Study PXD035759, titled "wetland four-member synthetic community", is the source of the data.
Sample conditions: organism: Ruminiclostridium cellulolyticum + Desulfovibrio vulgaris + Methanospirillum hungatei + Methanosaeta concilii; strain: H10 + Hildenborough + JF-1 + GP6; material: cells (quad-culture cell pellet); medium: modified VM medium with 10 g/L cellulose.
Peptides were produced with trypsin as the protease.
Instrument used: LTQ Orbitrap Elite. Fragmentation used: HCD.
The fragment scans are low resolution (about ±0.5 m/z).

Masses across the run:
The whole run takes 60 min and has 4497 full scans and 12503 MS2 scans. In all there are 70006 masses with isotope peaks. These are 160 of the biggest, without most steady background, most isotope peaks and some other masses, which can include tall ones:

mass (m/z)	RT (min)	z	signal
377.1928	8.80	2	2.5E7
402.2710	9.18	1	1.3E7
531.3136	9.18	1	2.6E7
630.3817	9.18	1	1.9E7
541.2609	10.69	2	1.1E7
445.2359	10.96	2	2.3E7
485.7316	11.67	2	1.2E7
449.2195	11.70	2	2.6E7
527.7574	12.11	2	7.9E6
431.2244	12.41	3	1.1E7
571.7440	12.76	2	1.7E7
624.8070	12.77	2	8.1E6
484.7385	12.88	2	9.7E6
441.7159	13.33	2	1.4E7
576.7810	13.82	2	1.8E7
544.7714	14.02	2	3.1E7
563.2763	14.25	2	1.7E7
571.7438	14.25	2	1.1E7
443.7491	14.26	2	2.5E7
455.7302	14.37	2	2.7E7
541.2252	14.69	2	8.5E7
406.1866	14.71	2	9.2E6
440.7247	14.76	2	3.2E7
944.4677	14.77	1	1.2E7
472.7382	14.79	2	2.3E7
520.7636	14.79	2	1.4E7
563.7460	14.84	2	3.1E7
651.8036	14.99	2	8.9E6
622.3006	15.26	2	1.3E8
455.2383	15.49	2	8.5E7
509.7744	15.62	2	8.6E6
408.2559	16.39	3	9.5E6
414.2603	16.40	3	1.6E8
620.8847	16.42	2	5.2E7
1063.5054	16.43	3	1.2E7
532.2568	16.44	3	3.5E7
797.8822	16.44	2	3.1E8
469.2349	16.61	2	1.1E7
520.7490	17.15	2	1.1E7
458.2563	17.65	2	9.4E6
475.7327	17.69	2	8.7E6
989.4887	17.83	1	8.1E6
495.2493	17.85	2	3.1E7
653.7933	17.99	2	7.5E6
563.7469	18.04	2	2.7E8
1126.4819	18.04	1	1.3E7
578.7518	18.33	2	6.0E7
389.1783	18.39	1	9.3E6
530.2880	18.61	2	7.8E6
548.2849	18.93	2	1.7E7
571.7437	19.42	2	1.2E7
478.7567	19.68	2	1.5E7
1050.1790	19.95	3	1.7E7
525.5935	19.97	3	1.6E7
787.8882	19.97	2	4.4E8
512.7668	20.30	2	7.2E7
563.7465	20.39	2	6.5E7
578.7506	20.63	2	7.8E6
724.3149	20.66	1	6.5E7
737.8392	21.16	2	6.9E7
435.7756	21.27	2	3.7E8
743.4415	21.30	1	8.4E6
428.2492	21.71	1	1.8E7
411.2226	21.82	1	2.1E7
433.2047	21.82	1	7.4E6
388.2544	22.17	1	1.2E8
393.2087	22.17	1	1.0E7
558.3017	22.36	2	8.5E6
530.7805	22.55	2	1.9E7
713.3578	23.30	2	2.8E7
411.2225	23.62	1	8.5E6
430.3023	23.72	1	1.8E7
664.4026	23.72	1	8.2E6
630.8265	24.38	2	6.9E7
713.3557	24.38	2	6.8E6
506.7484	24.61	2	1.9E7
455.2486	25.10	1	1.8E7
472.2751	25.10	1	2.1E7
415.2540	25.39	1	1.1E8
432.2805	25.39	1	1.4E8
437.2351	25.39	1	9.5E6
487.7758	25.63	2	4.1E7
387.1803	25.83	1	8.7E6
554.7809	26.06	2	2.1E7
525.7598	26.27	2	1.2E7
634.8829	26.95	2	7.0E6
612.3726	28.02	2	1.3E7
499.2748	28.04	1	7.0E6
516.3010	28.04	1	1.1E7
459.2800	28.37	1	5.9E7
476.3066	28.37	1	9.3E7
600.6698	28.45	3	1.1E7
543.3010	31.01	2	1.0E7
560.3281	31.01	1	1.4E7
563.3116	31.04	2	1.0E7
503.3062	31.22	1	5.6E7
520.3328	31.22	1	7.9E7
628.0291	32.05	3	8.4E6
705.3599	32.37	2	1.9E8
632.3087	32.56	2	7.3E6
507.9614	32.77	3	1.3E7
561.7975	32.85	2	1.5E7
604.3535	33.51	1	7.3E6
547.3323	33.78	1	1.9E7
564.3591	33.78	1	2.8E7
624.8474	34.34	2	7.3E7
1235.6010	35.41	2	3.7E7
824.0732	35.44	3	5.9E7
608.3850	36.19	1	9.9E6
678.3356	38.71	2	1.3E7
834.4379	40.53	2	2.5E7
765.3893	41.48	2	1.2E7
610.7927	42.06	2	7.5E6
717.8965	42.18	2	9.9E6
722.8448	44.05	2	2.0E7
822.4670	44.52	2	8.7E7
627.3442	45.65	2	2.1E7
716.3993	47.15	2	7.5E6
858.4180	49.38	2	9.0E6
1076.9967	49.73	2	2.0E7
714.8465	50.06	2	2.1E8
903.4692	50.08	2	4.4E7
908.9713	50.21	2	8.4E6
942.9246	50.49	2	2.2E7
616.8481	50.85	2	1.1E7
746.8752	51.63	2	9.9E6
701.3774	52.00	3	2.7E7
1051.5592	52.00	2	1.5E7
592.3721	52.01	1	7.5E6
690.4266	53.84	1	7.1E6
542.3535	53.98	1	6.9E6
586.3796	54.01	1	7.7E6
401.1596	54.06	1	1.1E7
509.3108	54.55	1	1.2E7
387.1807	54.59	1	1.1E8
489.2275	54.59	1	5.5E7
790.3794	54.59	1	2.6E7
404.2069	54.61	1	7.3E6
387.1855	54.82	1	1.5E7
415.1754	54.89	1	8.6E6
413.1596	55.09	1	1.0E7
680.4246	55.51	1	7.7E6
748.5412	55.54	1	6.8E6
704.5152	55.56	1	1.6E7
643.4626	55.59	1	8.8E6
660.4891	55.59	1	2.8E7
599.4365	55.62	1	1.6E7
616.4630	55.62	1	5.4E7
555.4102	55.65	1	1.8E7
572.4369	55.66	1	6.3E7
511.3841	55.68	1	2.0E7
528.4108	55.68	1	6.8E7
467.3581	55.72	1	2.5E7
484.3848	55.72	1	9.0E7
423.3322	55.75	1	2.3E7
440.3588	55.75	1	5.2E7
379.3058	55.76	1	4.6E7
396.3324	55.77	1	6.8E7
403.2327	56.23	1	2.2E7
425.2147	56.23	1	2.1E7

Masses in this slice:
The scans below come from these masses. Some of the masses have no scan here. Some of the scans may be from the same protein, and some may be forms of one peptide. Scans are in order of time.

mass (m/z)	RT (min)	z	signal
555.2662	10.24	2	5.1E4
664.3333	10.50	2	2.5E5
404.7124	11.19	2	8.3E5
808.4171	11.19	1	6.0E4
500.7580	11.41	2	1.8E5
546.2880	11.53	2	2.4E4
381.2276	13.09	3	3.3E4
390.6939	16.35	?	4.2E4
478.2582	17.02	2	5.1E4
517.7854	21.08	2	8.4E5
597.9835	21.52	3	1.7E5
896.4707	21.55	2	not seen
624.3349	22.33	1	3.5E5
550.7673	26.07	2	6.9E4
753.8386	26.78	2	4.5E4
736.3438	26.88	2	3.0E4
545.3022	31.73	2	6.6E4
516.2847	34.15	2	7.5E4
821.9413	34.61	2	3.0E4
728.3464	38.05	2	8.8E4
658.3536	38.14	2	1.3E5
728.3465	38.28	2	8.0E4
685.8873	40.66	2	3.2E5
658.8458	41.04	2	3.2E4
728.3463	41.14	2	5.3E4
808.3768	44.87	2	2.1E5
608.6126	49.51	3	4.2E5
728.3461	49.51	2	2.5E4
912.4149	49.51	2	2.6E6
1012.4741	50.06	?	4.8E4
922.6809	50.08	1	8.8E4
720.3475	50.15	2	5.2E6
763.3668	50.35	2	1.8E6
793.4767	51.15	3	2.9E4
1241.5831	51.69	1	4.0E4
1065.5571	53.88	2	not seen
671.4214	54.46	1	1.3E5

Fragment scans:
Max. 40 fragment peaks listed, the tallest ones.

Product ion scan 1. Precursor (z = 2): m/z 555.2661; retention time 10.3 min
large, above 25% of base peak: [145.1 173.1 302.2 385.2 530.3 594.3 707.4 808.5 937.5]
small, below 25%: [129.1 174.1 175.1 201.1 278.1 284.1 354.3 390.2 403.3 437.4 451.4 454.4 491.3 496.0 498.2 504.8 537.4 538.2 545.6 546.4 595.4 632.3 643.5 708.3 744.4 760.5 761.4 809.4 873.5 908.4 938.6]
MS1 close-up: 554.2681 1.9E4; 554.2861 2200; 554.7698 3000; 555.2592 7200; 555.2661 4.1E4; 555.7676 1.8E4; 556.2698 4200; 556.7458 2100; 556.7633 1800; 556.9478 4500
Top candidate: TAETIGM[Oxidation]SQR (99%)
Fragment assignments:
| m/z | ion |
|---|---|
| 175.1 | y1+ |
| 390.2 | y3+ |
| 594.3 | y5+ |
| 707.4 | y6+ |
| 354.3 | y6++ |
| 808.5 | y7+ |
| 937.5 | y8+ |
| 504.8 | y9++ |
| 173.1 | b2+ |
| 302.2 | b3+ |
| 403.3 | b4+ |
| 496.0 | y9-H2O++ |
| 284.1 | b3-H2O+ |
| 385.2 | b4-H2O+ |
| 145.1 | a2+ |
| 546.4 | precursor-H2O++ |
| 595.4 | y5+ 13C |
| 708.3 | y6+ 13C |
| 809.4 | y7+ 13C |
| 938.6 | y8+ 13C |

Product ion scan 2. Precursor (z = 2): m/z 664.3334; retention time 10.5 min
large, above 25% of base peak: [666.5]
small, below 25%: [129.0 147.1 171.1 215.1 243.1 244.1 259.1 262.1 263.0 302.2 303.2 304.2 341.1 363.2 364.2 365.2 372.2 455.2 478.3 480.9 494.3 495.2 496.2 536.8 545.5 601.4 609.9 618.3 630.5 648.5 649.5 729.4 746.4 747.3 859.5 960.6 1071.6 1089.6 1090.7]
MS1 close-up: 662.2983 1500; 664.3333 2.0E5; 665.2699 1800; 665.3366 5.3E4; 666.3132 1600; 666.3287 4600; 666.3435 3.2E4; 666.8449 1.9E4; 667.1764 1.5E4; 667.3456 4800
Top candidate: no confident match

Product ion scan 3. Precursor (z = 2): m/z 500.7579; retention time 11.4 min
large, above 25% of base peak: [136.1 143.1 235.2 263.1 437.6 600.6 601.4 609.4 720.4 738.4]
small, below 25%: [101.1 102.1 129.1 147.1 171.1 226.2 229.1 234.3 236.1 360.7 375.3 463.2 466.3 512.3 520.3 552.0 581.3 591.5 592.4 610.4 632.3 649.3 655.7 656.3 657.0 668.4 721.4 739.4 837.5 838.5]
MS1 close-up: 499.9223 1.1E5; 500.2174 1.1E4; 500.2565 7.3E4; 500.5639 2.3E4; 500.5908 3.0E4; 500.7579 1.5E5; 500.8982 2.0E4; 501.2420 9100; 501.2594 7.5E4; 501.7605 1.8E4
Top candidate: YVEPHVEK (98%)
Fragment assignments:
| m/z | ion |
|---|---|
| 147.1 | y1+ |
| 375.3 | y3+ |
| 512.3 | y4+ |
| 609.4 | y5+ |
| 738.4 | y6+ |
| 837.5 | y7+ |
| 263.1 | b2+ |
| 129.1 | y1-H2O+ |
| 591.5 | y5-H2O+ |
| 592.4 | y5-NH3+ |
| 720.4 | y6-H2O+ |
| 360.7 | y6-H2O++ |
| 235.2 | a2+ |
| 610.4 | y5+ 13C |
| 739.4 | y6+ 13C |
| 838.5 | y7+ 13C |

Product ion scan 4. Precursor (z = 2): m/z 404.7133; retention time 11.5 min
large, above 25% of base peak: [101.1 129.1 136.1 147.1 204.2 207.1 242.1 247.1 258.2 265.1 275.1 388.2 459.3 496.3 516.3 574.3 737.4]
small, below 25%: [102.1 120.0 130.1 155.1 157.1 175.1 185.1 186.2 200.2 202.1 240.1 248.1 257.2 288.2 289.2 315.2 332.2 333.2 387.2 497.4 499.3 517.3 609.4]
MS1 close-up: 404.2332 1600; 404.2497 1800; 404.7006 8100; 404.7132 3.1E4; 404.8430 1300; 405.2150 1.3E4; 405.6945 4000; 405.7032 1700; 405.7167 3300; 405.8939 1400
Top candidate: AGAIYEGK (99%)
Fragment assignments:
| m/z | ion |
|---|---|
| 147.1 | y1+ |
| 204.2 | y2+ |
| 333.2 | y3+ |
| 496.3 | y4+ |
| 609.4 | y5+ |
| 737.4 | y7+ |
| 129.1 | b2+ |
| 200.2 | b3+ |
| 315.2 | y3-H2O+ |
| 101.1 | a2+ |
| 136.1 | imm Y |
| 497.4 | y4+ 13C |

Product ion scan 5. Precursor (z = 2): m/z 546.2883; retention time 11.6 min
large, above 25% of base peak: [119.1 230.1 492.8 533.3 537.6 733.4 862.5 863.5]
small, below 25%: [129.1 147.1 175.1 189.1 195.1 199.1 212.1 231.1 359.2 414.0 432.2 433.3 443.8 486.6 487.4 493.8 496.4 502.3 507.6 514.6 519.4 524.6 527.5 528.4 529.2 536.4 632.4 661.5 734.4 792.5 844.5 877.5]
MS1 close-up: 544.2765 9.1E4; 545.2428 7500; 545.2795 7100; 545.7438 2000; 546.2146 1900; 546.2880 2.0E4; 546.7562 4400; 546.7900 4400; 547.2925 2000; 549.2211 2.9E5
Top candidate: TQETVTGTVR (99%)
Fragment assignments:
| m/z | ion |
|---|---|
| 175.1 | y1+ |
| 533.3 | y5+ |
| 632.4 | y6+ |
| 733.4 | y7+ |
| 862.5 | y8+ |
| 230.1 | b2+ |
| 359.2 | b3+ |
| 844.5 | y8-H2O+ |
| 212.1 | b2-H2O+ |
| 432.2 | y4+ or a4+ |
| 537.6 | precursor-H2O++ |
| 734.4 | y7+ 13C |
| 863.5 | y8+ 13C |

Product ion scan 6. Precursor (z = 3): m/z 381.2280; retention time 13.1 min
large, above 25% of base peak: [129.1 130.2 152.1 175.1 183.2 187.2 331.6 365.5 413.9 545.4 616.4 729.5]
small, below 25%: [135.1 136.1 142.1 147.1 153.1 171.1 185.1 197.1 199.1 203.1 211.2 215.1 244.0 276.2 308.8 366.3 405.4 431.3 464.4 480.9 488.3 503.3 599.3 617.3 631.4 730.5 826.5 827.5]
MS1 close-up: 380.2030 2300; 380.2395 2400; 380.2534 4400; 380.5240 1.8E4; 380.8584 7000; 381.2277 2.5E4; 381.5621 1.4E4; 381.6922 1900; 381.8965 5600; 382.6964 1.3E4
Top candidate: LTTPLANGAKR (99%)
Fragment assignments:
| m/z | ion |
|---|---|
| 175.1 | y1+ |
| 152.1 | y2++ |
| 431.3 | y4+ |
| 545.4 | y5+ |
| 616.4 | y6+ |
| 308.8 | y6++ |
| 729.5 | y7+ |
| 365.5 | y7++ |
| 244.0 | y7+++ |
| 826.5 | y8+ |
| 413.9 | y8++ |
| 276.2 | y8+++ |
| 464.4 | y9++ |
| 215.1 | b2+ |
| 599.3 | y6-NH3+ |
| 197.1 | b2-H2O+ |
| 187.2 | a2+ |
| 617.3 | y6+ 13C |
| 730.5 | y7+ 13C |
| 827.5 | y8+ 13C |

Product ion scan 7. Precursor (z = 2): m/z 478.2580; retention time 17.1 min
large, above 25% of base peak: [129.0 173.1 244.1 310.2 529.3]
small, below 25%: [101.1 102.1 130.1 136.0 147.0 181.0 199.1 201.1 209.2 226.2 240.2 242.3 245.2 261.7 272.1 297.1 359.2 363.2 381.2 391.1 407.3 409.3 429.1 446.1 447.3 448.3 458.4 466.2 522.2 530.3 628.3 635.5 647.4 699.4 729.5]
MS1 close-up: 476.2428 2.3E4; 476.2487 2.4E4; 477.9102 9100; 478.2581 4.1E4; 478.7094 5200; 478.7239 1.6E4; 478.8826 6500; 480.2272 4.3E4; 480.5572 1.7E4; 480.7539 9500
Top candidate: EPTVGLDPK (99%)
Fragment assignments:
| m/z | ion |
|---|---|
| 147.0 | y1+ |
| 244.1 | y2+ |
| 359.2 | y3+ |
| 529.3 | y5+ |
| 628.3 | y6+ |
| 729.5 | y7+ |
| 129.0 | y1-H2O+ |
| 226.2 | y2-H2O+ |
| 209.2 | b2-H2O+ |
| 310.2 | b3-H2O+ |
| 466.2 | b5-H2O+ |
| 199.1 | a2+ |
| 530.3 | y5+ 13C |

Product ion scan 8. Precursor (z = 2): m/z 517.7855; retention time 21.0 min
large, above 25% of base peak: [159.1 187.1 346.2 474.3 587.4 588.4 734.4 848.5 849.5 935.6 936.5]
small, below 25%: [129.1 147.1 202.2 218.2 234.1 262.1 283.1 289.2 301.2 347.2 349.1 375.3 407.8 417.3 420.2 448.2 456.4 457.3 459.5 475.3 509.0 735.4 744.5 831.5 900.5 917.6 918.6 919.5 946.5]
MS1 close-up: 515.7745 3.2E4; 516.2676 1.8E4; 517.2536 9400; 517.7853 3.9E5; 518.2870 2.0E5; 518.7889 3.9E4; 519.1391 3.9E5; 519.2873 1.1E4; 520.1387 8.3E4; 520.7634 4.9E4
Top candidate: VSNFLQGAAK (99%)
Fragment assignments:
| m/z | ion |
|---|---|
| 147.1 | y1+ |
| 218.2 | y2+ |
| 289.2 | y3+ |
| 346.2 | y4+ |
| 474.3 | y5+ |
| 587.4 | y6+ |
| 734.4 | y7+ |
| 848.5 | y8+ |
| 935.6 | y9+ |
| 187.1 | b2+ |
| 301.2 | b3+ |
| 448.2 | b4+ |
| 129.1 | y1-H2O+ |
| 457.3 | y5-NH3+ |
| 831.5 | y8-NH3+ |
| 917.6 | y9-H2O+ |
| 918.6 | y9-NH3+ |
| 459.5 | y9-H2O++ |
| 283.1 | b3-H2O+ |
| 159.1 | a2+ |
| 420.2 | a4+ |
| 509.0 | precursor-H2O++ |
| 475.3 | y5+ 13C |
| 588.4 | y6+ 13C |
| 735.4 | y7+ 13C |
| 849.5 | y8+ 13C |
| 919.5 | y9-NH3+ 13C |
| 936.5 | y9+ 13C |

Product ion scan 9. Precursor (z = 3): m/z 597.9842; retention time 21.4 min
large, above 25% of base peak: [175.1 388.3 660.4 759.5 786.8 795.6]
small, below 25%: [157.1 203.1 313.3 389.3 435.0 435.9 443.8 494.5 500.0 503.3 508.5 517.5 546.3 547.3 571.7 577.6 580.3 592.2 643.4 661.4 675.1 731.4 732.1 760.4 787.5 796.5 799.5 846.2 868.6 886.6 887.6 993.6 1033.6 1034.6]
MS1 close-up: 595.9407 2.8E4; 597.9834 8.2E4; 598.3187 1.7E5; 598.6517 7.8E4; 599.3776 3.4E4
Top candidate: TTQLRAQSFVNGTPSGK (99%)
Fragment assignments:
| m/z | ion |
|---|---|
| 388.3 | y4+ |
| 546.3 | y6+ |
| 660.4 | y7+ |
| 759.5 | y8+ |
| 993.6 | y10+ |
| 675.1 | y13++ |
| 731.4 | y14++ |
| 795.6 | y15++ |
| 846.2 | y16++ |
| 203.1 | b2+ |
| 799.5 | b7+ |
| 886.6 | b8+ |
| 443.8 | b8++ |
| 1033.6 | b9+ |
| 517.5 | b9++ |
| 313.3 | b3-H2O+ |
| 435.0 | b8-H2O++ |
| 508.5 | b9-H2O++ |
| 175.1 | a2+ |
| 643.4 | y7-NH3+ or b12-H2O++ |
| 592.2 | precursor-H2O+++ |
| 389.3 | y4+ 13C |
| 547.3 | y6+ 13C |
| 661.4 | y7+ 13C |
| 760.4 | y8+ 13C |
| 887.6 | b8+ 13C |
| 1034.6 | b9+ 13C |

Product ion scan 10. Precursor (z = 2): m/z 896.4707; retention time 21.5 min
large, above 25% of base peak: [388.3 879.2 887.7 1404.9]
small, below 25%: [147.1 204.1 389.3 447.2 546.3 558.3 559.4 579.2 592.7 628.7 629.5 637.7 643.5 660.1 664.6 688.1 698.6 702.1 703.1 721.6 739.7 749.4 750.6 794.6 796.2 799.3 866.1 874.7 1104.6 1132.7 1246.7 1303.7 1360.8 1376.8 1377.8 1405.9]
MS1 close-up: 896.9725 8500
The same neutral mass as scan 9, at another charge and at about the same time. Shared peaks include scan 9's b7+, y4+ and y6+.
Top candidate: TTQLRAQSFVNGTPSGK (90%)
Fragment assignments:
| m/z | ion |
|---|---|
| 147.1 | y1+ |
| 204.1 | y2+ |
| 388.3 | y4+ |
| 546.3 | y6+ |
| 799.3 | b7+ |
| 1132.7 | b10+ |
| 1246.7 | b11+ |
| 1303.7 | b12+ |
| 1404.9 | b13+ |
| 703.1 | b13++ |
| 1376.8 | a13+ |
| 643.5 | a6+ or b12-H2O++ |
| 1104.6 | a10+ or y11-NH3+ |
| 887.7 | precursor-H2O++ |
| 389.3 | y4+ 13C |
| 1405.9 | b13+ 13C |

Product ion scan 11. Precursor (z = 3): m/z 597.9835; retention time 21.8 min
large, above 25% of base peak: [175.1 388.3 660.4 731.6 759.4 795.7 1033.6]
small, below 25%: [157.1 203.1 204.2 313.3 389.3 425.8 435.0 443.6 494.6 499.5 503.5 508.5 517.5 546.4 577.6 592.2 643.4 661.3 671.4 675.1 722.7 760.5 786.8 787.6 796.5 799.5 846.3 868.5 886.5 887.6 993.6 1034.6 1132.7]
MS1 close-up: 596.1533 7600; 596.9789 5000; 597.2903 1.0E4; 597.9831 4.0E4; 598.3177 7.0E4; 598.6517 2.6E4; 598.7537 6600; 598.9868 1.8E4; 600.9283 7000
The same neutral mass as scan 10, at another charge and at about the same time. Recurring here: that scan's b7+, b10+, y4+ and y6+.
Top candidate: TTQLRAQSFVNGTPSGK (99%)
Fragment assignments:
| m/z | ion |
|---|---|
| 388.3 | y4+ |
| 546.4 | y6+ |
| 660.4 | y7+ |
| 759.4 | y8+ |
| 993.6 | y10+ |
| 675.1 | y13++ |
| 731.6 | y14++ |
| 795.7 | y15++ |
| 846.3 | y16++ |
| 203.1 | b2+ |
| 671.4 | b6+ |
| 799.5 | b7+ |
| 886.5 | b8+ |
| 1033.6 | b9+ |
| 517.5 | b9++ |
| 1132.7 | b10+ |
| 722.7 | y14-H2O++ |
| 313.3 | b3-H2O+ |
| 868.5 | b8-H2O+ |
| 435.0 | b8-H2O++ |
| 508.5 | b9-H2O++ |
| 175.1 | a2+ |
| 643.4 | y7-NH3+ or b12-H2O++ |
| 592.2 | precursor-H2O+++ |
| 389.3 | y4+ 13C |
| 661.3 | y7+ 13C |
| 760.5 | y8+ 13C |
| 887.6 | b8+ 13C |
| 1034.6 | b9+ 13C |

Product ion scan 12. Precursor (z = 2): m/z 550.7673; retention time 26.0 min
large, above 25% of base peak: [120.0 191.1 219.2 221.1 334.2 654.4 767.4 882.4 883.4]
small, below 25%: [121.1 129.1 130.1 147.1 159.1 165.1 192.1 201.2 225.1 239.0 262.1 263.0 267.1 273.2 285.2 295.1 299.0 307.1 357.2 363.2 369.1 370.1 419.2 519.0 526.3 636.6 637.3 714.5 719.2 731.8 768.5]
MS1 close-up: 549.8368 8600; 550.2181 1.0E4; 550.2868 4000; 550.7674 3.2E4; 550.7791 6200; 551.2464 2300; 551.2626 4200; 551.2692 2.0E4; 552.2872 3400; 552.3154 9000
Top candidate: AFDIQYTDK (99%)
Fragment assignments:
| m/z | ion |
|---|---|
| 147.1 | y1+ |
| 262.1 | y2+ |
| 363.2 | y3+ |
| 526.3 | y4+ |
| 654.4 | y5+ |
| 767.4 | y6+ |
| 882.4 | y7+ |
| 219.2 | b2+ |
| 334.2 | b3+ |
| 129.1 | y1-H2O+ |
| 637.3 | y5-NH3+ |
| 201.2 | b2-H2O+ |
| 191.1 | a2+ |
| 120.0 | imm F |
| 768.5 | y6+ 13C |
| 883.4 | y7+ 13C |

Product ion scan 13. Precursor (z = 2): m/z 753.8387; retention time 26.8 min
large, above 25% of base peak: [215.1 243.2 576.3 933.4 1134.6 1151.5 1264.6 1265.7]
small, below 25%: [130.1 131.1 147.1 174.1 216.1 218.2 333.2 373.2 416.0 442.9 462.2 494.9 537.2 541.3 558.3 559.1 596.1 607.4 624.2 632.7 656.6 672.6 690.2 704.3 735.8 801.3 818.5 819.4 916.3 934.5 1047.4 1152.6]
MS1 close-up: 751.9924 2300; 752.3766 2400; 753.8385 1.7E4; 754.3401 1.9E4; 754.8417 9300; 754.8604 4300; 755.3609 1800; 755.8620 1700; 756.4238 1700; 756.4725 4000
Top candidate: LELW[Dioxidation]DNQNEDAK (90%)
Fragment assignments:
| m/z | ion |
|---|---|
| 147.1 | y1+ |
| 218.2 | y2+ |
| 333.2 | y3+ |
| 462.2 | y4+ |
| 576.3 | y5+ |
| 704.3 | y6+ |
| 818.5 | y7+ |
| 933.4 | y8+ |
| 1151.5 | y9+ |
| 1264.6 | y10+ |
| 243.2 | b2+ |
| 130.1 | y1-NH3+ |
| 558.3 | y5-H2O+ |
| 801.3 | y7-NH3+ |
| 916.3 | y8-NH3+ |
| 215.1 | a2+ |
| 819.4 | y7+ 13C |
| 934.5 | y8+ 13C |
| 1152.6 | y9+ 13C |
| 1265.7 | y10+ 13C |

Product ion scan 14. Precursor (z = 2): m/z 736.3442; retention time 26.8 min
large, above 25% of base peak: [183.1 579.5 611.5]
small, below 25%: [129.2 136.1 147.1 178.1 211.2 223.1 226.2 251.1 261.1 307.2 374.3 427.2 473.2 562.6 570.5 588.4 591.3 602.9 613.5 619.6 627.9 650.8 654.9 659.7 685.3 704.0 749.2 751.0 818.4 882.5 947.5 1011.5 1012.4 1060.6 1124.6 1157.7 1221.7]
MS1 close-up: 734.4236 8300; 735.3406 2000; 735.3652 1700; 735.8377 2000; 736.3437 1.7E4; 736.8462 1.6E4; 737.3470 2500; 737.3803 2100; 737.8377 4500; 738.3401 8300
Top candidate: YSPIEM[Oxidation]M[Oxidation]DVLNK (99%)
Fragment assignments:
| m/z | ion |
|---|---|
| 147.1 | y1+ |
| 261.1 | y2+ |
| 374.3 | y3+ |
| 473.2 | y4+ |
| 588.4 | y5+ |
| 882.5 | y7+ |
| 1011.5 | y8+ |
| 1124.6 | y9+ |
| 1221.7 | y10+ |
| 611.5 | y10++ |
| 654.9 | y11++ |
| 251.1 | b2+ |
| 129.2 | y1-H2O+ |
| 223.1 | a2+ |
| 1012.4 | y8+ 13C |

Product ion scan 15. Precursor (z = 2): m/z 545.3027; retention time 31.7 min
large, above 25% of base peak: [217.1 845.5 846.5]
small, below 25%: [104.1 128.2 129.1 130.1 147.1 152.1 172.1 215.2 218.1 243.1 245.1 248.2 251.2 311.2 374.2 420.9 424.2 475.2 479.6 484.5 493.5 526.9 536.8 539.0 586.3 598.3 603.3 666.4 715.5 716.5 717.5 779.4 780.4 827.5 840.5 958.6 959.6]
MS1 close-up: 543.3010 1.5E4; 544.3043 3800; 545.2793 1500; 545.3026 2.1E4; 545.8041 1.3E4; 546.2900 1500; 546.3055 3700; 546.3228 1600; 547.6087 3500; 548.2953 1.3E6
Top candidate: MIEIQNLTK (99%)
Fragment assignments:
| m/z | ion |
|---|---|
| 147.1 | y1+ |
| 248.2 | y2+ |
| 475.2 | y4+ |
| 603.3 | y5+ |
| 716.5 | y6+ |
| 845.5 | y7+ |
| 958.6 | y8+ |
| 245.1 | b2+ |
| 374.2 | b3+ |
| 129.1 | y1-H2O+ |
| 586.3 | y5-NH3+ |
| 827.5 | y7-H2O+ |
| 598.3 | b5-NH3+ |
| 217.1 | a2+ |
| 717.5 | y6+ 13C |
| 846.5 | y7+ 13C |
| 959.6 | y8+ 13C |

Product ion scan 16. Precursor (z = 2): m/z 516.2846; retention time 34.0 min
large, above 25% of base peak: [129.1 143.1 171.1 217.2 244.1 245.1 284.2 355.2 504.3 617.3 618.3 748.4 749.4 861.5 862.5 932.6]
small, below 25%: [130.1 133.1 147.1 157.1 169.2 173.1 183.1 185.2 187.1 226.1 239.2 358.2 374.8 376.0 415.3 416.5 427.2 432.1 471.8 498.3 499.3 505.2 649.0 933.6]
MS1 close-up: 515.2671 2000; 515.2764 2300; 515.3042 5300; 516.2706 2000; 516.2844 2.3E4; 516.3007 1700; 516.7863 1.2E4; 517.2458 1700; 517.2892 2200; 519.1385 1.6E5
Top candidate: VAIMLMEPK (99%)
Fragment assignments:
| m/z | ion |
|---|---|
| 147.1 | y1+ |
| 244.1 | y2+ |
| 504.3 | y4+ |
| 617.3 | y5+ |
| 748.4 | y6+ |
| 374.8 | y6++ |
| 861.5 | y7+ |
| 932.6 | y8+ |
| 171.1 | b2+ |
| 284.2 | b3+ |
| 415.3 | b4+ |
| 129.1 | y1-H2O+ |
| 226.1 | y2-H2O+ |
| 355.2 | y3-H2O+ |
| 143.1 | a2+ |
| 618.3 | y5+ 13C |
| 749.4 | y6+ 13C |
| 862.5 | y7+ 13C |
| 933.6 | y8+ 13C |

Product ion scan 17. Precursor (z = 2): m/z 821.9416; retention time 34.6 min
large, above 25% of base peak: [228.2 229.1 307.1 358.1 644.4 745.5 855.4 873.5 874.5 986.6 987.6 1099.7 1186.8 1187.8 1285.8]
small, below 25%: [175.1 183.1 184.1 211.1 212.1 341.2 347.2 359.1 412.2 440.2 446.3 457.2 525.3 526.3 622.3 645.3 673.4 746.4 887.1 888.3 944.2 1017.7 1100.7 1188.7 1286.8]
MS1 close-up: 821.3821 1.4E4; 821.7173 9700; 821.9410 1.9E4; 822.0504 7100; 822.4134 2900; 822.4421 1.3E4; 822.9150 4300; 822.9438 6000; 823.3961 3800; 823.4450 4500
Top candidate: NNEVSLLQTPTVATR (99%)
Fragment assignments:
| m/z | ion |
|---|---|
| 175.1 | y1+ |
| 347.2 | y3+ |
| 446.3 | y4+ |
| 644.4 | y6+ |
| 745.5 | y7+ |
| 873.5 | y8+ |
| 986.6 | y9+ |
| 1099.7 | y10+ |
| 1186.8 | y11+ |
| 1285.8 | y12+ |
| 229.1 | b2+ |
| 358.1 | b3+ |
| 457.2 | b4+ |
| 211.1 | b2-H2O+ |
| 341.2 | b3-NH3+ |
| 440.2 | b4-NH3+ |
| 526.3 | b5-H2O+ |
| 359.1 | b3+ 13C |
| 645.3 | y6+ 13C |
| 746.4 | y7+ 13C |
| 874.5 | y8+ 13C |
| 987.6 | y9+ 13C |
| 1100.7 | y10+ 13C |
| 1187.8 | y11+ 13C |
| 1286.8 | y12+ 13C |

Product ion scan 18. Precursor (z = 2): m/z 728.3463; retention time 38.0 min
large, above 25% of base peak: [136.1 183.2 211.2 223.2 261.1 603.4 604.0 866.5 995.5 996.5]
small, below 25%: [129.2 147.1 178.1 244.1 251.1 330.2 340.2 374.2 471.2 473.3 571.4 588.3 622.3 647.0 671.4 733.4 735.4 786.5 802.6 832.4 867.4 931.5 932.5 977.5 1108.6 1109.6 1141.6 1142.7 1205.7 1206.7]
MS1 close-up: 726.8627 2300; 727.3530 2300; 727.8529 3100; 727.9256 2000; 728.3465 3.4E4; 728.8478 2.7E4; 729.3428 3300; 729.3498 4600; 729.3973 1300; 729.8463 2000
Relative to scan 14, this peptide measures about 16.00 Da lighter. Recurring here: that scan's b2+, y1+, y2+, y3+, y4+ and y5+. Shifted by that mass, divided by the ion's charge: scan 14's y7+ to 866.5, y8+ to 995.5, y9+ to 1108.6, y10+ to 1205.7, y10++ to 603.4.
Top candidate: YSPIEMM[Oxidation]DVLNK (95%)
Fragment assignments:
| m/z | ion |
|---|---|
| 147.1 | y1+ |
| 261.1 | y2+ |
| 374.2 | y3+ |
| 473.3 | y4+ |
| 588.3 | y5+ |
| 735.4 | y6+ |
| 866.5 | y7+ |
| 995.5 | y8+ |
| 1108.6 | y9+ |
| 1205.7 | y10+ |
| 603.4 | y10++ |
| 647.0 | y11++ |
| 251.1 | b2+ |
| 129.2 | y1-H2O+ |
| 244.1 | y2-NH3+ |
| 571.4 | y5-NH3+ |
| 977.5 | y8-H2O+ |
| 330.2 | b3-H2O+ |
| 223.2 | a2+ |
| 867.4 | y7+ 13C |
| 996.5 | y8+ 13C |
| 1109.6 | y9+ 13C |
| 1206.7 | y10+ 13C |

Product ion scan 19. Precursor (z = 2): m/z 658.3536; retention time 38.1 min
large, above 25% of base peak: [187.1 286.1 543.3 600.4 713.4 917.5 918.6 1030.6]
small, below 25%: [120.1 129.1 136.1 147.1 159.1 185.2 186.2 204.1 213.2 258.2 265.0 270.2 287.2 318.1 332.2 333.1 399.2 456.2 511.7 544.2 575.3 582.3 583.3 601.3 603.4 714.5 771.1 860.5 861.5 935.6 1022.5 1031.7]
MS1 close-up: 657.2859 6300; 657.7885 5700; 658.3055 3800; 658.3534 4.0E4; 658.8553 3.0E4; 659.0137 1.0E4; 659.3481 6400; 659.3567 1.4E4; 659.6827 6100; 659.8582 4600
Top candidate: GEVLGFLGPNGAGK (99%)
Fragment assignments:
| m/z | ion |
|---|---|
| 147.1 | y1+ |
| 204.1 | y2+ |
| 332.2 | y4+ |
| 543.3 | y6+ |
| 600.4 | y7+ |
| 713.4 | y8+ |
| 860.5 | y9+ |
| 917.5 | y10+ |
| 1030.6 | y11+ |
| 187.1 | b2+ |
| 286.1 | b3+ |
| 399.2 | b4+ |
| 456.2 | b5+ |
| 603.4 | b6+ |
| 129.1 | y1-H2O+ |
| 582.3 | y7-H2O+ |
| 159.1 | a2+ |
| 575.3 | a6+ |
| 258.2 | a3+ or y3-NH3+ |
| 120.1 | imm F |
| 544.2 | y6+ 13C |
| 601.3 | y7+ 13C |
| 714.5 | y8+ 13C |
| 861.5 | y9+ 13C |
| 918.6 | y10+ 13C |
| 1031.7 | y11+ 13C |

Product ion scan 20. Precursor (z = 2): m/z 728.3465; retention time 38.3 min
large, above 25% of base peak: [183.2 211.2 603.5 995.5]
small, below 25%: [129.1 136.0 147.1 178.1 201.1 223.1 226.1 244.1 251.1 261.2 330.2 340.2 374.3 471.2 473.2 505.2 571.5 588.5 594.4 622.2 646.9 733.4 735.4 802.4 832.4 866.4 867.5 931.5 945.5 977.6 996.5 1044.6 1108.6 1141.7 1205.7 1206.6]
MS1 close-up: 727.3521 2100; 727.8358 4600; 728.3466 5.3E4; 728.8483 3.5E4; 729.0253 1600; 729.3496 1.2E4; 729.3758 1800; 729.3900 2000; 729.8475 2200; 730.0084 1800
Same precursor as scan 18 and at about the same time. The peaks in common include scan 18's y5+, y6+, y7+, y8+, y9+, y10+, y10++ and y11++.
Top candidate: YSPIEMM[Oxidation]DVLNK (90%); or YSPIEM[Oxidation]MDVLNK (5%)
The doubt is over which residue is modified.
Fragment assignments (first sequence):
| m/z | ion |
|---|---|
| 147.1 | y1+ |
| 261.2 | y2+ |
| 374.3 | y3+ |
| 473.2 | y4+ |
| 588.5 | y5+ |
| 735.4 | y6+ |
| 866.4 | y7+ |
| 995.5 | y8+ |
| 1108.6 | y9+ |
| 1205.7 | y10+ |
| 603.5 | y10++ |
| 646.9 | y11++ |
| 251.1 | b2+ |
| 129.1 | y1-H2O+ |
| 244.1 | y2-NH3+ |
| 977.6 | y8-H2O+ |
| 594.4 | y10-H2O++ |
| 330.2 | b3-H2O+ |
| 223.1 | a2+ |
| 867.5 | y7+ 13C |
| 996.5 | y8+ 13C |
| 1206.6 | y10+ 13C |

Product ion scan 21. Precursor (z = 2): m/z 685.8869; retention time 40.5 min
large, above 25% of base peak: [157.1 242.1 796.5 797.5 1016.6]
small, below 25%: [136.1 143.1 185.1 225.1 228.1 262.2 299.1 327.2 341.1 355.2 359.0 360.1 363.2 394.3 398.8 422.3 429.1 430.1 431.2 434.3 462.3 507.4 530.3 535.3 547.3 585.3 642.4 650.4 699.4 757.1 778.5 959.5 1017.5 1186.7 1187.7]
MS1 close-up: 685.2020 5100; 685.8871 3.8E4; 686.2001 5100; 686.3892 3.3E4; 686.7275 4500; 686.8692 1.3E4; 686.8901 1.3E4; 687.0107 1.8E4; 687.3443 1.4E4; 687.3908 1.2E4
Top candidate: AIGLGYPGGPLIDK (99%)
Fragment assignments:
| m/z | ion |
|---|---|
| 262.2 | y2+ |
| 585.3 | y5+ |
| 642.4 | y6+ |
| 699.4 | y7+ |
| 796.5 | y8+ |
| 398.8 | y8++ |
| 959.5 | y9+ |
| 1016.6 | y10+ |
| 1186.7 | y12+ |
| 650.4 | y13++ |
| 185.1 | b2+ |
| 242.1 | b3+ |
| 355.2 | b4+ |
| 778.5 | y8-H2O+ |
| 225.1 | b3-NH3+ |
| 394.3 | b5-H2O+ |
| 157.1 | a2+ |
| 327.2 | a4+ |
| 547.3 | a6+ |
| 136.1 | imm Y |
| 797.5 | y8+ 13C |
| 1017.5 | y10+ 13C |
| 1187.7 | y12+ 13C |

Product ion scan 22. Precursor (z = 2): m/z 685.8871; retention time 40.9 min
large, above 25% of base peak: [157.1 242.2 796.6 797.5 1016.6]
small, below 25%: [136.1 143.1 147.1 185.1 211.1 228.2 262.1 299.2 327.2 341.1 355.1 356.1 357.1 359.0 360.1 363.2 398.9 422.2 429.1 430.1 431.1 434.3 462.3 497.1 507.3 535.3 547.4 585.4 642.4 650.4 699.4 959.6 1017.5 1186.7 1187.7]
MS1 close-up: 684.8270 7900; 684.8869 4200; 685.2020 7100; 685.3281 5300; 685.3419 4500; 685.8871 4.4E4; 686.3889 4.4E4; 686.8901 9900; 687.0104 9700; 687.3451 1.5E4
Same precursor as scan 21 and at about the same time. The peaks in common include that scan's y6+, y7+, y8+, y8++, y9+, y10+, y12+ and y13++.
Top candidate: AIGLGYPGGPLIDK (99%)
Fragment assignments:
| m/z | ion |
|---|---|
| 147.1 | y1+ |
| 262.1 | y2+ |
| 585.4 | y5+ |
| 642.4 | y6+ |
| 699.4 | y7+ |
| 796.6 | y8+ |
| 398.9 | y8++ |
| 959.6 | y9+ |
| 1016.6 | y10+ |
| 1186.7 | y12+ |
| 650.4 | y13++ |
| 185.1 | b2+ |
| 242.2 | b3+ |
| 341.1 | y7-H2O++ |
| 157.1 | a2+ |
| 327.2 | a4+ |
| 547.4 | a6+ |
| 136.1 | imm Y |
| 797.5 | y8+ 13C |
| 1017.5 | y10+ 13C |
| 1187.7 | y12+ 13C |

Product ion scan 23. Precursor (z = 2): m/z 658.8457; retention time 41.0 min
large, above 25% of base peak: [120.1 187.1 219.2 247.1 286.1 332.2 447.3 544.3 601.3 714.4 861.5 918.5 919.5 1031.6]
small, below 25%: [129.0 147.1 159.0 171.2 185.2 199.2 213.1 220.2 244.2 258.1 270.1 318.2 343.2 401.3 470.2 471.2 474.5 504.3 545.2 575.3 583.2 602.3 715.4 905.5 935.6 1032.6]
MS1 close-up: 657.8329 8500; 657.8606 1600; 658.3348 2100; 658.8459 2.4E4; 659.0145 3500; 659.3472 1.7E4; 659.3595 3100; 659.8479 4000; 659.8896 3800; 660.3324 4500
Relative to scan 19, this peptide measures about 0.98 Da heavier. Recurring here: scan 19's b2+, b3+, y1+ and y4+.
Top candidate: GEVLGFLGPN[Deamidated]GAGK (98%)
Fragment assignments:
| m/z | ion |
|---|---|
| 147.1 | y1+ |
| 332.2 | y4+ |
| 447.3 | y5+ |
| 544.3 | y6+ |
| 601.3 | y7+ |
| 714.4 | y8+ |
| 861.5 | y9+ |
| 918.5 | y10+ |
| 1031.6 | y11+ |
| 187.1 | b2+ |
| 286.1 | b3+ |
| 159.0 | a2+ |
| 575.3 | a6+ |
| 258.1 | a3+ or y3-NH3+ |
| 120.1 | imm F |
| 545.2 | y6+ 13C |
| 602.3 | y7+ 13C |
| 715.4 | y8+ 13C |
| 919.5 | y10+ 13C |
| 1032.6 | y11+ 13C |

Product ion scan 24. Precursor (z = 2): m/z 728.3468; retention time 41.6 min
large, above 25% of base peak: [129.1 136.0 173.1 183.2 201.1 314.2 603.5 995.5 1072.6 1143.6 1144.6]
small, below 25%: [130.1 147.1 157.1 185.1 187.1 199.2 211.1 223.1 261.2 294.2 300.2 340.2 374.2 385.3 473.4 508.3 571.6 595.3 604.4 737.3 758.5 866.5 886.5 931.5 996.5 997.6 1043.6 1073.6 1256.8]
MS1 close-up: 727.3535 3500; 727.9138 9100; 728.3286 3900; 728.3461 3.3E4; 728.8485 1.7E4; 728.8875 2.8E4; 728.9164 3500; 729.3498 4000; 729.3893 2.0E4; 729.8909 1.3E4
The same precursor as scan 20, but 3 min later. A modification may sit on another residue here, which would move the fragments between the two sites. The peaks in common include that scan's y1+, y2+, y3+, y4+, y7+, y8+ and y10++.
Top candidate: YSPIEM[Oxidation]MDVLNK (60%); or YSPIEMM[Oxidation]DVLNK (40%)
The doubt is over which residue is modified.
Fragment assignments (first sequence):
| m/z | ion |
|---|---|
| 147.1 | y1+ |
| 261.2 | y2+ |
| 374.2 | y3+ |
| 473.4 | y4+ |
| 866.5 | y7+ |
| 995.5 | y8+ |
| 603.5 | y10++ |
| 737.3 | b6+ |
| 129.1 | y1-H2O+ |
| 223.1 | a2+ |
| 996.5 | y8+ 13C |

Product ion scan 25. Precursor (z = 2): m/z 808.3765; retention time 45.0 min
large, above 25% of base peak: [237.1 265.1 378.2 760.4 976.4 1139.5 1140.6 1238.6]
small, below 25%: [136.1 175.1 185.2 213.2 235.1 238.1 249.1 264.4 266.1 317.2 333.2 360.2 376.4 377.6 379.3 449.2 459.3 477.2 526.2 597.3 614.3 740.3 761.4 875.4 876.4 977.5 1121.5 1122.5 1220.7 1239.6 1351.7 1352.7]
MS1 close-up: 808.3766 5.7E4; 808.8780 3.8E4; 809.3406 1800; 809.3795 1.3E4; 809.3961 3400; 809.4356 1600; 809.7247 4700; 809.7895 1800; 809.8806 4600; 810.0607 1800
Top candidate: TYLVYTDYAGYMR (99%)
Fragment assignments:
| m/z | ion |
|---|---|
| 175.1 | y1+ |
| 526.2 | y4+ |
| 597.3 | y5+ |
| 760.4 | y6+ |
| 875.4 | y7+ |
| 976.4 | y8+ |
| 1139.5 | y9+ |
| 1238.6 | y10+ |
| 1351.7 | y11+ |
| 265.1 | b2+ |
| 378.2 | b3+ |
| 477.2 | b4+ |
| 1121.5 | y9-H2O+ |
| 1220.7 | y10-H2O+ |
| 360.2 | b3-H2O+ |
| 459.3 | b4-H2O+ |
| 237.1 | a2+ |
| 449.2 | a4+ |
| 136.1 | imm Y |
| 379.3 | b3+ 13C |
| 761.4 | y6+ 13C |
| 876.4 | y7+ 13C |
| 977.5 | y8+ 13C |
| 1140.6 | y9+ 13C |
| 1239.6 | y10+ 13C |
| 1352.7 | y11+ 13C |

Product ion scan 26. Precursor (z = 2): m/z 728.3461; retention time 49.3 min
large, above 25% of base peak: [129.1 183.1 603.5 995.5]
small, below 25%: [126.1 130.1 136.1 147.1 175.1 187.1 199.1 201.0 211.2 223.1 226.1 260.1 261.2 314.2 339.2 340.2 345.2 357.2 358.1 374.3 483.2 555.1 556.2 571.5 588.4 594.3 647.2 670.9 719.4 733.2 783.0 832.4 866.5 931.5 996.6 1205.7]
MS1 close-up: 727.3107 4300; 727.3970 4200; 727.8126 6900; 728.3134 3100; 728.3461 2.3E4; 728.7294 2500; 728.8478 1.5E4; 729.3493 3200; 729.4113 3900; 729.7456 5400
The same precursor as scan 18, but 11 min later. A modification may sit on another residue here, which would move the fragments between the two sites. Recurring here: scan 18's y2+, y3+, y5+, y7+, y8+, y10+, y10++ and y11++.
Top candidate: YSPIEM[Oxidation]MDVLNK (85%); or YSPIEMM[Oxidation]DVLNK (10%)
The doubt is over which residue is modified.
Fragment assignments (first sequence):
| m/z | ion |
|---|---|
| 147.1 | y1+ |
| 261.2 | y2+ |
| 374.3 | y3+ |
| 588.4 | y5+ |
| 866.5 | y7+ |
| 995.5 | y8+ |
| 555.1 | y9++ |
| 1205.7 | y10+ |
| 603.5 | y10++ |
| 647.2 | y11++ |
| 129.1 | y1-H2O+ |
| 571.5 | y5-NH3+ |
| 223.1 | a2+ |
| 996.6 | y8+ 13C |

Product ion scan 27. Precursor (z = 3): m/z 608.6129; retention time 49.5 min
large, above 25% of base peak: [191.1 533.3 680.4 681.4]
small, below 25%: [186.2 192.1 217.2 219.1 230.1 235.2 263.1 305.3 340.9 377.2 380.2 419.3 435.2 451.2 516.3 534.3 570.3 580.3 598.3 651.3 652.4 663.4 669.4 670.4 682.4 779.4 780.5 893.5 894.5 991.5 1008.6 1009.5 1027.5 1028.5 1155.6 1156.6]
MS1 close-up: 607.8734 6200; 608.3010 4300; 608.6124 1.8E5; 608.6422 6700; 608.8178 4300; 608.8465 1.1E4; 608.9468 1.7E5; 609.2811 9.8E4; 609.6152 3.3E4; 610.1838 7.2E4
Top candidate: AFTDYAFDNVFNNGTK (99%)
Fragment assignments:
| m/z | ion |
|---|---|
| 305.3 | y3+ |
| 419.3 | y4+ |
| 533.3 | y5+ |
| 680.4 | y6+ |
| 340.9 | y6++ |
| 779.4 | y7+ |
| 893.5 | y8+ |
| 1008.6 | y9+ |
| 1155.6 | y10+ |
| 219.1 | b2+ |
| 435.2 | b4+ |
| 598.3 | b5+ |
| 669.4 | b6+ |
| 230.1 | y2-H2O+ |
| 516.3 | y5-NH3+ |
| 663.4 | y6-NH3+ |
| 991.5 | y9-NH3+ |
| 580.3 | b5-H2O+ |
| 651.3 | b6-H2O+ |
| 1027.5 | b9-H2O+ |
| 1028.5 | b9-NH3+ |
| 191.1 | a2+ |
| 534.3 | y5+ 13C |
| 670.4 | b6+ 13C |
| 681.4 | y6+ 13C |
| 780.5 | y7+ 13C |
| 894.5 | y8+ 13C |
| 1009.5 | y9+ 13C |
| 1156.6 | y10+ 13C |

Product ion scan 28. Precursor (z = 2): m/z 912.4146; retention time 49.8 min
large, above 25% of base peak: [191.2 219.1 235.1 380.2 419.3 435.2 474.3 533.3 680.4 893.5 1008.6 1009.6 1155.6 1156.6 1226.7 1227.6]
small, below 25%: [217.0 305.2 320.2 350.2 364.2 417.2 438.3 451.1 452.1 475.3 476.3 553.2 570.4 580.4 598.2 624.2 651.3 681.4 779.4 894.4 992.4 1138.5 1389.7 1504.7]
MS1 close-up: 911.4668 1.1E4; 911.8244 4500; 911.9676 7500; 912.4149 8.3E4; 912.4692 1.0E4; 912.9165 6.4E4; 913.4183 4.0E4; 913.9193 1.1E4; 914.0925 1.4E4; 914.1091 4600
The same neutral mass as scan 27, in a different charge state and at about the same time. Shared peaks include that scan's y3+, y4+, y5+, y6+, y7+, y8+, y9+ and y10+.
Top candidate: AFTDYAFDNVFNNGTK (99%)
Fragment assignments:
| m/z | ion |
|---|---|
| 305.2 | y3+ |
| 419.3 | y4+ |
| 533.3 | y5+ |
| 680.4 | y6+ |
| 779.4 | y7+ |
| 893.5 | y8+ |
| 1008.6 | y9+ |
| 1155.6 | y10+ |
| 1226.7 | y11+ |
| 1389.7 | y12+ |
| 1504.7 | y13+ |
| 219.1 | b2+ |
| 320.2 | b3+ |
| 435.2 | b4+ |
| 598.2 | b5+ |
| 438.3 | y8-H2O++ |
| 1138.5 | y10-NH3+ |
| 417.2 | b4-H2O+ |
| 580.4 | b5-H2O+ |
| 651.3 | b6-H2O+ |
| 191.2 | a2+ |
| 570.4 | a5+ |
| 681.4 | y6+ 13C |
| 894.4 | y8+ 13C |
| 1009.6 | y9+ 13C |
| 1156.6 | y10+ 13C |
| 1227.6 | y11+ 13C |

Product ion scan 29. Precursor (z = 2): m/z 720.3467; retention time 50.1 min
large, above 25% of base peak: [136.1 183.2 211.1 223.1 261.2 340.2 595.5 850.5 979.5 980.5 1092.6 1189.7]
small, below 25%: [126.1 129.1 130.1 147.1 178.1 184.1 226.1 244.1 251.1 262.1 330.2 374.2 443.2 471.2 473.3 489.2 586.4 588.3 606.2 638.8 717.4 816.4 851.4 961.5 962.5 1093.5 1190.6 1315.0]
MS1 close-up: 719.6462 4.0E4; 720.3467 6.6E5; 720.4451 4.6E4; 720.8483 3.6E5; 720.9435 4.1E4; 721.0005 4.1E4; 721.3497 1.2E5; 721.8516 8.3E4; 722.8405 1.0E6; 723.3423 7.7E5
Relative to scan 26, the neutral mass is about 16.00 Da lighter. The peaks in common include scan 26's y1+, y2+, y3+ and y5+. Moved by the same mass, divided by the ion's charge: scan 26's y7+ to 850.5, y8+ to 979.5, y10+ to 1189.7, y10++ to 595.5, y11++ to 638.8.
Top candidate: YSPIEMMDVLNK (99%)
Fragment assignments:
| m/z | ion |
|---|---|
| 147.1 | y1+ |
| 261.2 | y2+ |
| 374.2 | y3+ |
| 473.3 | y4+ |
| 588.3 | y5+ |
| 850.5 | y7+ |
| 979.5 | y8+ |
| 1092.6 | y9+ |
| 1189.7 | y10+ |
| 595.5 | y10++ |
| 638.8 | y11++ |
| 251.1 | b2+ |
| 129.1 | y1-H2O+ |
| 244.1 | y2-NH3+ |
| 961.5 | y8-H2O+ |
| 586.4 | y10-H2O++ |
| 330.2 | b3-H2O+ |
| 443.2 | b4-H2O+ |
| 223.1 | a2+ |
| 851.4 | y7+ 13C |
| 962.5 | y8-H2O+ 13C |
| 980.5 | y8+ 13C |
| 1093.5 | y9+ 13C |
| 1190.6 | y10+ 13C |

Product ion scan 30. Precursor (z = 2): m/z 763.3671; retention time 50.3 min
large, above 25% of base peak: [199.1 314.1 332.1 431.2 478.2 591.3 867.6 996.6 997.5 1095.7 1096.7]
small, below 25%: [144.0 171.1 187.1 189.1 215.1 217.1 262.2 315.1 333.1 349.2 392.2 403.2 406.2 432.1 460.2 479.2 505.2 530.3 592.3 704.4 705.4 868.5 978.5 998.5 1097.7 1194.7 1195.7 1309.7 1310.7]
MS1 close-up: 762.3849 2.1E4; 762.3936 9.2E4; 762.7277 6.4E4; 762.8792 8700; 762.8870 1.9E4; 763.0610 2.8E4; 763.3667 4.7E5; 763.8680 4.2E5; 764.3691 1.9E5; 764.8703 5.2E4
Top candidate: DTDVVEYIIESDK (99%)
Fragment assignments:
| m/z | ion |
|---|---|
| 262.2 | y2+ |
| 349.2 | y3+ |
| 478.2 | y4+ |
| 591.3 | y5+ |
| 704.4 | y6+ |
| 867.6 | y7+ |
| 996.6 | y8+ |
| 1095.7 | y9+ |
| 1194.7 | y10+ |
| 1309.7 | y11+ |
| 217.1 | b2+ |
| 332.1 | b3+ |
| 431.2 | b4+ |
| 530.3 | b5+ |
| 460.2 | y4-H2O+ |
| 978.5 | y8-H2O+ |
| 199.1 | b2-H2O+ |
| 314.1 | b3-H2O+ |
| 189.1 | a2+ |
| 403.2 | a4+ |
| 432.1 | b4+ 13C |
| 479.2 | y4+ 13C |
| 592.3 | y5+ 13C |
| 705.4 | y6+ 13C |
| 868.5 | y7+ 13C |
| 997.5 | y8+ 13C |
| 1096.7 | y9+ 13C |
| 1195.7 | y10+ 13C |
| 1310.7 | y11+ 13C |

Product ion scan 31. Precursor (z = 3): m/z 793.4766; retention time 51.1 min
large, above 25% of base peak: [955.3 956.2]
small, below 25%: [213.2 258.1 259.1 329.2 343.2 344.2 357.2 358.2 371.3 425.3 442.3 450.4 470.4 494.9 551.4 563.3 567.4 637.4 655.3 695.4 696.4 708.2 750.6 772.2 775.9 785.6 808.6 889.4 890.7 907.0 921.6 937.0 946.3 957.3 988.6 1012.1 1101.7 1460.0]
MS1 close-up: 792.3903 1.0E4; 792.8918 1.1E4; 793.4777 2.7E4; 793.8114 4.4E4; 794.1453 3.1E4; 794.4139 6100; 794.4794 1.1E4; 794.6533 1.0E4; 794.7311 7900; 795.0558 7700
Top candidate: SGLVLPPAIAPTQLVIIPVSQHK (90%)
Fragment assignments:
| m/z | ion |
|---|---|
| 695.4 | y6+ |
| 808.6 | y7+ |
| 921.6 | y8+ |
| 1460.0 | y13+ |
| 955.3 | y18++ |
| 1012.1 | y19++ |
| 258.1 | b3+ |
| 357.2 | b4+ |
| 470.4 | b5+ |
| 567.4 | b6+ |
| 442.3 | a5+ |
| 358.2 | b4+ 13C |
| 696.4 | y6+ 13C |

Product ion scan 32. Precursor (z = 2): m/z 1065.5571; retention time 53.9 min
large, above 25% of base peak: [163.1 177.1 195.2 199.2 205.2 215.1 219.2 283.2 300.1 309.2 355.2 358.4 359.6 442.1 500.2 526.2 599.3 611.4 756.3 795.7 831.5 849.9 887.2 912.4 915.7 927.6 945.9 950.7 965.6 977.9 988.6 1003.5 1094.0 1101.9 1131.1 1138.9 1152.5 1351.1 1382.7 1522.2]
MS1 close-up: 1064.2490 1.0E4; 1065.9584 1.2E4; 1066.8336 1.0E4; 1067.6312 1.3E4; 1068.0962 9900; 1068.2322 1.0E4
Top candidate: no peptide assigned

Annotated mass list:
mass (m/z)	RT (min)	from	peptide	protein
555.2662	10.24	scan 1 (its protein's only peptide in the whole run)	TAETIGM[Oxidation]SQR	Pyruvate ferredoxin/flavodoxin oxidoreductase (B8I1E6) (rests on one peptide)
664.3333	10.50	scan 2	no label	-
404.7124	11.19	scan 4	AGAIYEGK	argG
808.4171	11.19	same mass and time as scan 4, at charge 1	AGAIYEGK	argG
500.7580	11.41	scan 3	YVEPHVEK	ABC transporter related (B8I5A2)
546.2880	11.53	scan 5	TQETVTGTVR	argG
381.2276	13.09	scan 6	LTTPLANGAKR	cellulase (B8HZW0)
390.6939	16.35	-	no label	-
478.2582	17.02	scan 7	EPTVGLDPK	ABC transporter related (B8I5A2)
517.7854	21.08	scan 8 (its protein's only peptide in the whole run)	VSNFLQGAAK	Permease (B8I6A4) (rests on one peptide)
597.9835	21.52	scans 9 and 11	TTQLRAQSFVNGTPSGK	cellulase (B8HZW0)
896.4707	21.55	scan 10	TTQLRAQSFVNGTPSGK	cellulase (B8HZW0)
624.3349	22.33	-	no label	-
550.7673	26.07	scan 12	AFDIQYTDK	proS
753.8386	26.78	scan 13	LELW[Dioxidation]DNQNEDAK	cellulase (B8HZW0)
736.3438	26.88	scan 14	YSPIEM[Oxidation]M[Oxidation]DVLNK	argG
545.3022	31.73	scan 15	MIEIQNLTK	ABC transporter related (B8I5A2)
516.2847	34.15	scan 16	VAIMLMEPK	cellulase (B8HZW0)
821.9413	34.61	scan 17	NNEVSLLQTPTVATR	cellulase (B8HZW0)
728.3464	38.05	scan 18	YSPIEMM[Oxidation]DVLNK	argG
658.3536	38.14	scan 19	GEVLGFLGPNGAGK	ABC transporter related (B8I5A2)
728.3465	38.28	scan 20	YSPIEMM[Oxidation]DVLNK (site uncertain)	argG
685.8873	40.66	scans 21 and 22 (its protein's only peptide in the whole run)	AIGLGYPGGPLIDK	tsaD (rests on one peptide)
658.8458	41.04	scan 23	GEVLGFLGPN[Deamidated]GAGK	ABC transporter related (B8I5A2)
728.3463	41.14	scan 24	YSPIEM[Oxidation]MDVLNK (site uncertain)	argG
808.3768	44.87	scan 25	TYLVYTDYAGYMR	Pyrrolo-quinoline quinone (B8I627)
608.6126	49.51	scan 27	AFTDYAFDNVFNNGTK	Pyrrolo-quinoline quinone (B8I627)
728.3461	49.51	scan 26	YSPIEM[Oxidation]MDVLNK (site uncertain)	argG
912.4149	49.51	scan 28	AFTDYAFDNVFNNGTK	Pyrrolo-quinoline quinone (B8I627)
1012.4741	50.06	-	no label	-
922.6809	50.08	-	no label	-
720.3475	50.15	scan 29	YSPIEMMDVLNK	argG
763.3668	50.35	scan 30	DTDVVEYIIESDK	ABC transporter related (B8I5A2)
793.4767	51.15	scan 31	SGLVLPPAIAPTQLVIIPVSQHK	proS
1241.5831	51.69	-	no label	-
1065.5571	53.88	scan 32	no label	-
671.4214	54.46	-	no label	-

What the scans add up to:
- Scans 3, 7, 15, 19, 23 and 30: 5 peptides of ABC transporter related (Ccel_0295, B8I5A2). These scans cover residues 1-9, 27-40, 158-166 and 251-271 of its 315 residues.
- Scans 4, 5, 14, 18, 20, 24, 26 and 29: 3 peptides of Argininosuccinate synthase (argG, B8I1A1). These scans cover residues 79-86, 237-248 and 333-342 of its 404 residues.
- Scans 6, 9, 10, 11, 13, 16 and 17: 5 peptides of cellulase (Ccel_1101, B8HZW0). These scans cover residues 163-179, 216-239, 259-270 and 549-559 of its 621 residues.
- Scans 12 and 31: 2 peptides of Proline--tRNA ligase (proS, B8I5R4). These scans cover residues 243-251 and 281-303 of its 478 residues.
- Scans 25, 27 and 28: 2 peptides of Pyrrolo-quinoline quinone (Ccel_2463, B8I627). These scans cover residues 98-113 and 547-559 of its 604 residues.